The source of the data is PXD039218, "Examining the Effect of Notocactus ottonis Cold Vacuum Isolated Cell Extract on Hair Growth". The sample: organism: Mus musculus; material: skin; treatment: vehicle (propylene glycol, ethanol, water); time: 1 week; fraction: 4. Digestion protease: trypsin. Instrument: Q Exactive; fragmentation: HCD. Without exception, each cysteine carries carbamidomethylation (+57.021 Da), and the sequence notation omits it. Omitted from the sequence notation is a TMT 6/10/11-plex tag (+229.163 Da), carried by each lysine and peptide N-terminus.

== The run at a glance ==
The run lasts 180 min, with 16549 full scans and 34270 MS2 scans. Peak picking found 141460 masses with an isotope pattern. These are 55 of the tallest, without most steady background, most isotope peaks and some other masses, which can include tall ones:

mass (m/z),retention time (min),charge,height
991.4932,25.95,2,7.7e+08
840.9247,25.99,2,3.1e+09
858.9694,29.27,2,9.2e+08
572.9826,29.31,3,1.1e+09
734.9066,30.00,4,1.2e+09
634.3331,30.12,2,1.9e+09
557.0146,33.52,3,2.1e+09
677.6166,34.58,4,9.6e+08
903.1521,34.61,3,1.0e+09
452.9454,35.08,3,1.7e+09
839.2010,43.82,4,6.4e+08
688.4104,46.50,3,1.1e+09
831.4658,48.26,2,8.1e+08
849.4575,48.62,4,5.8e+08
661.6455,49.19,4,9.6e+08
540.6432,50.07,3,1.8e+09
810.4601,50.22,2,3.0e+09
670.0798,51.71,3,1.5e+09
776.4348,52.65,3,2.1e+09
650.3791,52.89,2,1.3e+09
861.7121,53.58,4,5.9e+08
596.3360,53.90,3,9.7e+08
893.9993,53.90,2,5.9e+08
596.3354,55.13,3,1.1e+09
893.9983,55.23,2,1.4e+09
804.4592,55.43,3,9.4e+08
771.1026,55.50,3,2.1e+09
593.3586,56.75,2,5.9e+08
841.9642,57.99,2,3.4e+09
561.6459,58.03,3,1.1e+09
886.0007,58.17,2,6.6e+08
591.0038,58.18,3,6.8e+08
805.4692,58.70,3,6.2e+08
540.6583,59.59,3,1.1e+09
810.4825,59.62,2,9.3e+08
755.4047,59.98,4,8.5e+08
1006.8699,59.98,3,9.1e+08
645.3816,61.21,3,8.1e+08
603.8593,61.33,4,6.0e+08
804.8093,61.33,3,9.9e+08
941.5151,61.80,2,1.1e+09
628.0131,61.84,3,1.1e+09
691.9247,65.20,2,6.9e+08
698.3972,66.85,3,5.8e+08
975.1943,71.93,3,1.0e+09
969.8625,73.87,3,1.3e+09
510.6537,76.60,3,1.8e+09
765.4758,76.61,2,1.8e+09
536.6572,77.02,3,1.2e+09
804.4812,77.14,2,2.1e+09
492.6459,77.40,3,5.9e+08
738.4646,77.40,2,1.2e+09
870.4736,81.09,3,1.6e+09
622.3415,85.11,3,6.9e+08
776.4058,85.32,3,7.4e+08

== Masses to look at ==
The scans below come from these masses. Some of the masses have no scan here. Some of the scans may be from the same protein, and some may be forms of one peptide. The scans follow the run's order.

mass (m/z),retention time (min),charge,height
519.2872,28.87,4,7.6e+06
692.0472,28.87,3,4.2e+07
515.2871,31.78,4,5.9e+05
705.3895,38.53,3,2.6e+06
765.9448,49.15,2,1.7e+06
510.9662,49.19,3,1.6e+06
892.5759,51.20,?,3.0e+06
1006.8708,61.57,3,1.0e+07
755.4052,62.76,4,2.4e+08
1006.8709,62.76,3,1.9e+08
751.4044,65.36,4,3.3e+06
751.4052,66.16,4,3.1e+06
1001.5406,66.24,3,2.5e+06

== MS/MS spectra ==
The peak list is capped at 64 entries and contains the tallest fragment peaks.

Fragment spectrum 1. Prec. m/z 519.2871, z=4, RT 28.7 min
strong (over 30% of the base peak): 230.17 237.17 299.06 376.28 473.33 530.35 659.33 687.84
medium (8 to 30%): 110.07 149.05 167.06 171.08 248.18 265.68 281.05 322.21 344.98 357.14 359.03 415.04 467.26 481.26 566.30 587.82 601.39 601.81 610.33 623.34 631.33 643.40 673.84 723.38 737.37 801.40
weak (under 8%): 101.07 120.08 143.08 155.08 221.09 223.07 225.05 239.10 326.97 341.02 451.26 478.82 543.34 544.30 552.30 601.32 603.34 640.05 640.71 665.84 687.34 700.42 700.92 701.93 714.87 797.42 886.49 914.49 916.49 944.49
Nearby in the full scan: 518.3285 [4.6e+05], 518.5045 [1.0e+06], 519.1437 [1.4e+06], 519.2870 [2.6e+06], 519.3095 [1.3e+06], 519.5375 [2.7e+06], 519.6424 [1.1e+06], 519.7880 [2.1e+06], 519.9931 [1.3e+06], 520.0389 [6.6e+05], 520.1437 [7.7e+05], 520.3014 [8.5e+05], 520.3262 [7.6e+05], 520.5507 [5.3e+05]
Annotated peaks:
120.08 → imm. F
143.08 → internal-GP[+15.9949]-CO
155.08 → internal-GP
171.08 → internal-GP[+15.9949]
230.17 → tag ion
237.17 → y(2) 2+
265.68 → y(3) 2+
357.14 → internal-P[+15.9949]GAD
376.28 → y(1)
473.33 → y(2)
481.26 → b(8) 2+
530.35 → y(3)
566.30 → b(10) 2+
601.32 → b(5)
601.39 → y(4)
601.81 → b(11) 2+
659.33 → b(12) 2+
687.84 → b(13) 2+
737.37 → b(14) 2+
797.42 → b(7)-NH3
801.40 → b(16) 2+
944.49 → b(8)-NH3
Best candidate: GGP[+15.9949]GSRGFP[+15.9949]GADGVAGPK - medium
From: Collagen alpha-1(I) chain (Col1a1, P11087, Mus musculus), if the peptide is right

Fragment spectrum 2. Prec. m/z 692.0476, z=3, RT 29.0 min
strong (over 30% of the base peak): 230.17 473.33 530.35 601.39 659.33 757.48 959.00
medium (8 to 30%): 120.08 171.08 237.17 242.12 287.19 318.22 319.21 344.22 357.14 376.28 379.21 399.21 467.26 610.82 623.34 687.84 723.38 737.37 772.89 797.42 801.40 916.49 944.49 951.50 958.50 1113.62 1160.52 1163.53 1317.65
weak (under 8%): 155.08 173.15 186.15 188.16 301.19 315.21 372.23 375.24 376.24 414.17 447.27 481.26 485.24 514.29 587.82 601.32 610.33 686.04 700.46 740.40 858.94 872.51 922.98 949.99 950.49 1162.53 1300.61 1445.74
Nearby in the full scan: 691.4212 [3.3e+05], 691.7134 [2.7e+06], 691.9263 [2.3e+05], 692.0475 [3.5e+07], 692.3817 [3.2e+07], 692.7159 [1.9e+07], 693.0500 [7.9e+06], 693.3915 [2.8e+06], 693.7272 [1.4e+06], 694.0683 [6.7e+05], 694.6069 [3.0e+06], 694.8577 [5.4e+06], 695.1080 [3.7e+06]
Annotated peaks:
120.08 → imm. F
155.08 → internal-GP
171.08 → internal-GP[+15.9949]
230.17 → tag ion
237.17 → y(2) 2+
242.12 → internal-P[+15.9949]GA
287.19 → b(1)
344.22 → b(2)
357.14 → internal-P[+15.9949]GAD
376.28 → y(1)
379.21 → b(6) 2+
399.21 → b(7)-NH3 2+
414.17 → internal-P[+15.9949]GADG
473.33 → y(2)
481.26 → b(8) 2+
514.29 → b(4)
530.35 → y(3)
601.32 → b(5)
601.39 → y(4)
659.33 → b(12) 2+
686.04 → p-H2O 3+
687.84 → b(13) 2+
700.46 → y(5)
737.37 → b(14) 2+
740.40 → b(6)-NH3
757.48 → y(6)
772.89 → b(15) 2+
797.42 → b(7)-NH3
801.40 → b(16) 2+
872.51 → y(7)
944.49 → b(8)-NH3
1113.62 → y(10)
1300.61 → b(12)-NH3
1317.65 → b(12)
Best candidate: GGP[+15.9949]GSRGFP[+15.9949]GADGVAGPK - medium
From: Collagen alpha-1(I) chain (Col1a1, P11087, Mus musculus), if the peptide is right

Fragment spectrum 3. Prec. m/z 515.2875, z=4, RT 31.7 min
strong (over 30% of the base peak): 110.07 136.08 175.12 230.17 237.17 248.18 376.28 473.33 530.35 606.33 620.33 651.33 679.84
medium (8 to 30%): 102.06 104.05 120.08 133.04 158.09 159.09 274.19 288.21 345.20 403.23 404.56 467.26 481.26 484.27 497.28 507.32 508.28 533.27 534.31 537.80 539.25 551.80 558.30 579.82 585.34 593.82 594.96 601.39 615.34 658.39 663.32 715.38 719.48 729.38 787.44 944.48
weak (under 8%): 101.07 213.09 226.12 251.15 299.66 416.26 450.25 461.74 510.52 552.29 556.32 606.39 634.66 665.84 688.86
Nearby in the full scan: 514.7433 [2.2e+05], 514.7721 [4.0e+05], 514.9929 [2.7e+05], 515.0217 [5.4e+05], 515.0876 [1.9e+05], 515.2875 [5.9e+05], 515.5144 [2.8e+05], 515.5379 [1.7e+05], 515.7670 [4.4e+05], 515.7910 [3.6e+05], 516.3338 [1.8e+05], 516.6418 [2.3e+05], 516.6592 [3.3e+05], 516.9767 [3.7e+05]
Annotated peaks:
120.08 → imm. F
226.12 → internal-PGA
230.17 → tag ion
237.17 → y(2) 2+
376.28 → y(1)
473.33 → y(2)
481.26 → b(8) 2+
530.35 → y(3)
558.30 → b(10) 2+
593.82 → b(11) 2+
601.39 → y(4)
651.33 → b(12) 2+
679.84 → b(13) 2+
729.38 → b(14) 2+
944.48 → b(8)-NH3
Best candidate: GGP[+15.9949]GSRGFPGADGVAGPK - medium
From: Collagen alpha-1(I) chain (Col1a1, P11087, Mus musculus), if the peptide is right

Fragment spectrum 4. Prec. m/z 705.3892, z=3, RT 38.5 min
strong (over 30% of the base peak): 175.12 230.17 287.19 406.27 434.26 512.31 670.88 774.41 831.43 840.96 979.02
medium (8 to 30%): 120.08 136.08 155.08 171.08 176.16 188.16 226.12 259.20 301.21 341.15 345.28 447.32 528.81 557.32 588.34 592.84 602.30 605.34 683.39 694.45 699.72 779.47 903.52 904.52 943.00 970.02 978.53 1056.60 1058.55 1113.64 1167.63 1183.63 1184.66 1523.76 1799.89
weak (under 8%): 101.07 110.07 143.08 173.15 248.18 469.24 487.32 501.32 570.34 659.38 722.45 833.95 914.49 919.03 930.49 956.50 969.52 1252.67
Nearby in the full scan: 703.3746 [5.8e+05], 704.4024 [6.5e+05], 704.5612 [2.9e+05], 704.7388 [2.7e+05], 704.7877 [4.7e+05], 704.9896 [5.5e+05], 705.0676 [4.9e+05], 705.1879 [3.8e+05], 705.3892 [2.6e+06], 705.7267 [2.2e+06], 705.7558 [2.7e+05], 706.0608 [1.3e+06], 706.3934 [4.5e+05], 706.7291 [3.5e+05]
Annotated peaks:
120.08 → imm. F
155.08 → internal-PG
175.12 → y(1)
226.12 → internal-PGA
230.17 → tag ion
259.20 → a(1)
287.19 → b(1)
341.15 → internal-PGAD
406.27 → a(2)
434.26 → b(2)
528.81 → y(8) 2+
557.32 → y(9) 2+
588.34 → b(4)
592.84 → y(10) 2+
602.30 → y(6)
659.38 → b(5)
670.88 → y(12) 2+
699.72 → p-NH3 3+
774.41 → b(6)
831.43 → b(7)
840.96 → y(16) 2+
914.49 → y(17) 2+
930.49 → b(8)
1056.60 → y(8)
1058.55 → b(10)
1113.64 → y(9)
1184.66 → y(10)
Best candidate: GFPGADGVAGPKGPSGER - high
From: Collagen alpha-1(I) chain (Col1a1, P11087, Mus musculus)

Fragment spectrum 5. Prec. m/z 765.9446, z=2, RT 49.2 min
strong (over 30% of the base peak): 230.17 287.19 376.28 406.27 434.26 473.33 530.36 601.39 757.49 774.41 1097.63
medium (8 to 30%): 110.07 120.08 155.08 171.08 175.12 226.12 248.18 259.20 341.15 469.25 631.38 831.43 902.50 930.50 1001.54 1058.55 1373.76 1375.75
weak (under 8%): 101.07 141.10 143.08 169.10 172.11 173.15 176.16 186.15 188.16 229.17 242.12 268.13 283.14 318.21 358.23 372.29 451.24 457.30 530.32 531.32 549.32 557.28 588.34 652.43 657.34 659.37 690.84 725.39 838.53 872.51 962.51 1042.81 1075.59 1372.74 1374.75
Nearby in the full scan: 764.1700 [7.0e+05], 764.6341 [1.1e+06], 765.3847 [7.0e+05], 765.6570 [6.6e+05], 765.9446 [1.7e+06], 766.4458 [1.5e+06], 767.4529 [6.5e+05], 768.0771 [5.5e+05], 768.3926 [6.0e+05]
Relative to scan 4, this peptide measures about 583.27 Da lighter. Shared peaks include scan 4's b(1), b(2), b(4), b(5), b(6), b(7), b(8) and b(10). Shifted by that mass, divided by the ion's charge: scan 4's y(8) to 473.33 (y(2) here), y(9) to 530.36 (y(3) here), y(10) to 601.39 (y(4) here), y(16) 2+ to 549.32 (y(10) 2+ here).
Annotated peaks:
120.08 → imm. F
155.08 → internal-PG
226.12 → internal-PGA
230.17 → tag ion
259.20 → a(1)
287.19 → b(1)
341.15 → internal-PGAD
376.28 → y(1)
406.27 → a(2)
434.26 → b(2)
473.33 → y(2)
530.36 → y(3)
531.32 → b(3)
549.32 → y(10) 2+
588.34 → b(4)
601.39 → y(4)
631.38 → a(5)
659.37 → b(5)
757.49 → y(6)
774.41 → b(6)
831.43 → b(7)
872.51 → y(7)
902.50 → a(8)
930.50 → b(8)
1001.54 → b(9)
1058.55 → b(10)
1097.63 → y(10)
Best candidate: GFPGADGVAGPK - high
From: Collagen alpha-1(I) chain (Col1a1, P11087, Mus musculus)

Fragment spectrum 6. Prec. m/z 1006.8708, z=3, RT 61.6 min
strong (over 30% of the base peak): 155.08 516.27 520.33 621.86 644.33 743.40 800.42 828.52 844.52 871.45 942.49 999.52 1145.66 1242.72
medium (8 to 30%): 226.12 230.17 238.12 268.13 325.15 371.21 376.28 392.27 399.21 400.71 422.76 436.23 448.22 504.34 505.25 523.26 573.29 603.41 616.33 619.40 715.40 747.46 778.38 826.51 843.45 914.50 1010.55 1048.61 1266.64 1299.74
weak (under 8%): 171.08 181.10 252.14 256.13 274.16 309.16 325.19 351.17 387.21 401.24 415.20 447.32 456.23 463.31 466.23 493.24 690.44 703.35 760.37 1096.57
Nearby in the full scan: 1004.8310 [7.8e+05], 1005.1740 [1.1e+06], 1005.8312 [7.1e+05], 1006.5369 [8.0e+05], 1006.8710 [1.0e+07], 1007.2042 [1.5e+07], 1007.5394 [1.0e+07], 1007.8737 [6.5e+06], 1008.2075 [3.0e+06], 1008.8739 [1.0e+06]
Annotated peaks: -
Best candidate: unassigned

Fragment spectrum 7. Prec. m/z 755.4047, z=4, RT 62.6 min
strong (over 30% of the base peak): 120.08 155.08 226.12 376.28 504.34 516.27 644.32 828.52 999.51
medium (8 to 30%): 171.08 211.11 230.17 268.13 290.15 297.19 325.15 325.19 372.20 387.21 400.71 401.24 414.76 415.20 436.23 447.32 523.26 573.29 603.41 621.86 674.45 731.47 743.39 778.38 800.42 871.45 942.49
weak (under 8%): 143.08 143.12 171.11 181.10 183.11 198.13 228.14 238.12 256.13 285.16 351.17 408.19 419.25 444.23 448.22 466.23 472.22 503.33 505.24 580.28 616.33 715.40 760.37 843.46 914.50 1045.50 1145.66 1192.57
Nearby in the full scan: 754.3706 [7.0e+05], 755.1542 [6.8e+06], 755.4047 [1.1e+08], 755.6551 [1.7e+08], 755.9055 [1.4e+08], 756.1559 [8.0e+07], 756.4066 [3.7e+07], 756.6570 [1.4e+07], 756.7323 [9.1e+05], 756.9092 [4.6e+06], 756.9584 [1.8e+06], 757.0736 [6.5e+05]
Annotated peaks:
120.08 → imm. F
143.08 → internal-AA
143.12 → internal-AV-CO
155.08 → internal-GP
171.08 → internal-P[+15.9949]G
171.11 → internal-AV
183.11 → internal-PP[+15.9949]-CO
211.11 → internal-PP[+15.9949]
226.12 → internal-AGP
228.14 → internal-GAV
230.17 → tag ion
238.12 → internal-GPT-H2O
256.13 → internal-GPT
268.13 → internal-GPP[+15.9949]
285.16 → internal-GAVG
325.15 → internal-GPP[+15.9949]G
325.19 → internal-PGAV
376.28 → y(1)
401.24 → b(2)
414.76 → y(7) 2+
415.20 → internal-PP[+15.9949]GF
447.32 → y(2)
466.23 → internal-PP[+15.9949]GPT
472.22 → internal-P[+15.9949]GFPG
504.34 → y(3)
516.27 → b(3)
523.26 → internal-PP[+15.9949]GPTG
573.29 → b(4)
603.41 → y(4)
616.33 → a(5)
621.86 → y(11) 2+
644.32 → b(5)
674.45 → y(5)
715.40 → a(6)
731.47 → y(6)
743.39 → b(6)
800.42 → b(7)
828.52 → y(7)
843.46 → a(8)
871.45 → b(8)
914.50 → a(9)
942.49 → b(9)
999.51 → b(10)
1145.66 → y(10)
Best candidate: GNDGAVGAAGPP[+15.9949]GPTGPTGPP[+15.9949]GFPGAVGAK - low
From: Collagen alpha-1(I) chain (Col1a1, P11087, Mus musculus), if the peptide is right

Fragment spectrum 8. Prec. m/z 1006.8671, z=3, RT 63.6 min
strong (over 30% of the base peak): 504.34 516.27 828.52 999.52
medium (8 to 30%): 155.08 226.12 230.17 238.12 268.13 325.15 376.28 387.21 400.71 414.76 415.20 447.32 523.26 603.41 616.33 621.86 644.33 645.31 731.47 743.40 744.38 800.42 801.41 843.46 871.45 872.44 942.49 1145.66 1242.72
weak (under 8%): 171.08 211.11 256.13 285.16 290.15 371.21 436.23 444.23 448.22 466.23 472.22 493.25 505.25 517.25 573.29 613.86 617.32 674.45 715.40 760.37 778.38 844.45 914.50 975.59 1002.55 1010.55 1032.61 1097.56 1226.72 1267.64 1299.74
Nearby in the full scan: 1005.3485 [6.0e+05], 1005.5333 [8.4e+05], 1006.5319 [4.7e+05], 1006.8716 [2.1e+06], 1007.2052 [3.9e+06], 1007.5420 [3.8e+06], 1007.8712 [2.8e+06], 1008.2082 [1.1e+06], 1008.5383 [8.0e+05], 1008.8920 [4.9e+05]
Annotated peaks:
155.08 → internal-GP
171.08 → internal-P[+15.9949]G
211.11 → internal-PP[+15.9949]
226.12 → internal-AGP
230.17 → tag ion
238.12 → internal-GPT-H2O
256.13 → internal-GPT
268.13 → internal-GPP[+15.9949]
285.16 → internal-GAVG
325.15 → internal-GPP[+15.9949]G
376.28 → y(1)
414.76 → y(7) 2+
415.20 → internal-PP[+15.9949]GF
447.32 → y(2)
466.23 → internal-PP[+15.9949]GPT
472.22 → internal-P[+15.9949]GFPG
504.34 → y(3)
516.27 → b(3)
523.26 → internal-PP[+15.9949]GPTG
573.29 → b(4)
603.41 → y(4)
616.33 → a(5)
621.86 → y(11) 2+
644.33 → b(5)
674.45 → y(5)
715.40 → a(6)
731.47 → y(6)
743.40 → b(6)
800.42 → b(7)
828.52 → y(7)
843.46 → a(8)
871.45 → b(8)
914.50 → a(9)
942.49 → b(9)
975.59 → y(8)
999.52 → b(10)
1010.55 → y(20) 2+
1032.61 → y(9)
1145.66 → y(10)
1242.72 → y(11)
1299.74 → y(12)
Best candidate: GNDGAVGAAGPP[+15.9949]GPTGPTGPP[+15.9949]GFPGAVGAK - low
From: Collagen alpha-1(I) chain (Col1a1, P11087, Mus musculus), if the peptide is right

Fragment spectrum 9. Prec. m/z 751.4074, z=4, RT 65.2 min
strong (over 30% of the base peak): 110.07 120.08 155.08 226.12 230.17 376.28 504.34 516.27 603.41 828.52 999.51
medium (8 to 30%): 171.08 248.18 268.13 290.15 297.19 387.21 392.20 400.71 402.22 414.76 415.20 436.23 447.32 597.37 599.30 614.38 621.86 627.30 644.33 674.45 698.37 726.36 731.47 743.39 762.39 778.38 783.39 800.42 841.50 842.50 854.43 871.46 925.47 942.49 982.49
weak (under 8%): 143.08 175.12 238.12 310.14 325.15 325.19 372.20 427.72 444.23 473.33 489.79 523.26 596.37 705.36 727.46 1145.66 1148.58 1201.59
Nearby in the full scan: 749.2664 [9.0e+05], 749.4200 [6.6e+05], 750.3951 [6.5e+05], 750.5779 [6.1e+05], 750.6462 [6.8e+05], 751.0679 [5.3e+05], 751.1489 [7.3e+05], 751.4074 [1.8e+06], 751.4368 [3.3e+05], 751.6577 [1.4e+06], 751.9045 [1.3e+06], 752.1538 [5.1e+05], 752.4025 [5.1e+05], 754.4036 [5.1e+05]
Annotated peaks:
120.08 → imm. F
143.08 → internal-AA
155.08 → internal-GP
171.08 → internal-P[+15.9949]G
226.12 → internal-AGP
230.17 → tag ion
268.13 → internal-GPP[+15.9949]
325.15 → internal-GPP[+15.9949]G
325.19 → internal-PGAV
376.28 → y(1)
414.76 → y(7) 2+
415.20 → internal-PP[+15.9949]GF
447.32 → y(2)
504.34 → y(3)
516.27 → b(3)
523.26 → internal-PTGPP[+15.9949]G
603.41 → y(4)
621.86 → y(11) 2+
627.30 → b(5)-NH3
644.33 → b(5)
674.45 → y(5)
726.36 → b(6)-NH3
731.47 → y(6)
743.39 → b(6)
783.39 → b(7)-NH3
800.42 → b(7)
828.52 → y(7)
854.43 → b(8)-NH3
871.46 → b(8)
925.47 → b(9)-NH3
942.49 → b(9)
982.49 → b(10)-NH3
999.51 → b(10)
1145.66 → y(10)
Best candidate: GNDGAVGAAGPPGPTGPTGPP[+15.9949]GFPGAVGAK - medium
From: Collagen alpha-1(I) chain (Col1a1, P11087, Mus musculus), if the peptide is right

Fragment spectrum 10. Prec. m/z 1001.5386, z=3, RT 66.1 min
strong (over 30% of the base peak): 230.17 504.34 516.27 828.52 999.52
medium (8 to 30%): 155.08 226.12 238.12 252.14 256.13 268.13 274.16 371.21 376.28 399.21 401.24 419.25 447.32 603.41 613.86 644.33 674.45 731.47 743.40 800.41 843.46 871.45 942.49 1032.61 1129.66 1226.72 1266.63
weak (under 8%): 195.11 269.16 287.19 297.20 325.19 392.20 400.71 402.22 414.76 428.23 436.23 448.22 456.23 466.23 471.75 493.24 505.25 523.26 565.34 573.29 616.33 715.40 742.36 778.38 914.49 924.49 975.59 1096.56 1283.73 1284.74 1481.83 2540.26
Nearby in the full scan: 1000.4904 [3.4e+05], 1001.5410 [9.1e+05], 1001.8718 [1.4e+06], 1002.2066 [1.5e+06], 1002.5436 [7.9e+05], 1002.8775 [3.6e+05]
Annotated peaks:
155.08 → internal-GP
195.11 → internal-PP
226.12 → internal-AGP
230.17 → tag ion
238.12 → internal-GPT-H2O
252.14 → internal-GPP
256.13 → internal-GPT
268.13 → internal-GPP[+15.9949]
287.19 → b(1)
325.19 → internal-PGAV
376.28 → y(1)
399.21 → internal-PPGF
401.24 → b(2)
414.76 → y(7) 2+
447.32 → y(2)
456.23 → internal-PGFPG
466.23 → internal-PP[+15.9949]GPT
504.34 → y(3)
516.27 → b(3)
523.26 → internal-PP[+15.9949]GPTG
565.34 → y(10) 2+
573.29 → b(4)
603.41 → y(4)
613.86 → y(11) 2+
616.33 → a(5)
644.33 → b(5)
674.45 → y(5)
715.40 → a(6)
731.47 → y(6)
743.40 → b(6)
800.41 → b(7)
828.52 → y(7)
843.46 → a(8)
871.45 → b(8)
914.49 → a(9)
924.49 → b(9)-H2O
942.49 → b(9)
975.59 → y(8)
999.52 → b(10)
1032.61 → y(9)
1096.56 → b(11)
1129.66 → y(10)
1226.72 → y(11)
1266.63 → b(13)
1283.73 → y(12)
1284.74 → y(12) iso1
Best candidate: GNDGAVGAAGPP[+15.9949]GPTGPTGPPGFPGAVGAK - medium
From: Collagen alpha-1(I) chain (Col1a1, P11087, Mus musculus), if the peptide is right

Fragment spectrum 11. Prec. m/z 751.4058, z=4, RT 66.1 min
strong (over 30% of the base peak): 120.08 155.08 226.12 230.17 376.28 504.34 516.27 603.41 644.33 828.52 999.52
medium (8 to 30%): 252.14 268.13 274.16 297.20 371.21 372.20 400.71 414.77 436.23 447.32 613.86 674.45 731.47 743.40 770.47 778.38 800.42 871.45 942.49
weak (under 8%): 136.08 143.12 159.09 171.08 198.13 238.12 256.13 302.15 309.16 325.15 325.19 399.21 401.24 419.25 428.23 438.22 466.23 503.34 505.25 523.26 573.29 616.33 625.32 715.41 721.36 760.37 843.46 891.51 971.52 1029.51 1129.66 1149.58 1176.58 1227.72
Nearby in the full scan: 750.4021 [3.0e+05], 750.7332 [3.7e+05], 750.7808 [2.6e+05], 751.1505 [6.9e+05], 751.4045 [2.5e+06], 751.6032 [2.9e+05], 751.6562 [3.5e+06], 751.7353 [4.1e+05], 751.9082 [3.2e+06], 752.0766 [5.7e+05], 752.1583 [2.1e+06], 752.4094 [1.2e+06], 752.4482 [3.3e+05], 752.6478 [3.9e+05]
Annotated peaks:
120.08 → imm. F
155.08 → internal-GP
171.08 → internal-P[+15.9949]G
226.12 → internal-AGP
230.17 → tag ion
238.12 → internal-GPT-H2O
252.14 → internal-GPP
256.13 → internal-GPT
268.13 → internal-GPP[+15.9949]
302.15 → internal-PGF
309.16 → internal-GPPG
325.15 → internal-GPP[+15.9949]G
325.19 → internal-PGAV
376.28 → y(1)
399.21 → internal-PPGF
401.24 → b(2)
414.77 → y(7) 2+
447.32 → y(2)
466.23 → internal-PP[+15.9949]GPT
504.34 → y(3)
516.27 → b(3)
523.26 → internal-PP[+15.9949]GPTG
573.29 → b(4)
603.41 → y(4)
613.86 → y(11) 2+
616.33 → a(5)
644.33 → b(5)
674.45 → y(5)
731.47 → y(6)
743.40 → b(6)
800.42 → b(7)
828.52 → y(7)
843.46 → a(8)
871.45 → b(8)
942.49 → b(9)
971.52 → a(10)
999.52 → b(10)
1129.66 → y(10)
Best candidate: GNDGAVGAAGPP[+15.9949]GPTGPTGPPGFPGAVGAK - low
From: Collagen alpha-1(I) chain (Col1a1, P11087, Mus musculus), if the peptide is right

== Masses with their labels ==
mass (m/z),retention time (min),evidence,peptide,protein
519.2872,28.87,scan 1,GGP[+15.9949]GSRGFP[+15.9949]GADGVAGPK (uncertain),"Col1a1, if the peptide is right"
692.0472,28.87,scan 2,GGP[+15.9949]GSRGFP[+15.9949]GADGVAGPK (uncertain),"Col1a1, if the peptide is right"
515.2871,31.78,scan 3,GGP[+15.9949]GSRGFPGADGVAGPK (uncertain),"Col1a1, if the peptide is right"
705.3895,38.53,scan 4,GFPGADGVAGPKGPSGER,Col1a1
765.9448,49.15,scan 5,GFPGADGVAGPK,Col1a1
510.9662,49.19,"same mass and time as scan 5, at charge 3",GFPGADGVAGPK,Col1a1
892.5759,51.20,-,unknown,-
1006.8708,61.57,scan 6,unknown,-
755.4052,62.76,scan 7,GNDGAVGAAGPP[+15.9949]GPTGPTGPP[+15.9949]GFPGAVGAK (uncertain),"Col1a1, if the peptide is right"
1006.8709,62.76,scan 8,GNDGAVGAAGPP[+15.9949]GPTGPTGPP[+15.9949]GFPGAVGAK (uncertain),"Col1a1, if the peptide is right"
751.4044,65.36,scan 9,GNDGAVGAAGPPGPTGPTGPP[+15.9949]GFPGAVGAK (uncertain),"Col1a1, if the peptide is right"
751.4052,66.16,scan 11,GNDGAVGAAGPP[+15.9949]GPTGPTGPPGFPGAVGAK (uncertain),"Col1a1, if the peptide is right"
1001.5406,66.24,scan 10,GNDGAVGAAGPP[+15.9949]GPTGPTGPPGFPGAVGAK (uncertain),"Col1a1, if the peptide is right"

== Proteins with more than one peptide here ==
- Scans 4 and 5: 2 peptides of Collagen alpha-1(I) chain (Col1a1, P11087, Mus musculus). These scans cover residues 483-500 of its 1453 residues. Scans 1, 2, 3, 7, 8, 9, 10 and 11 may belong here too.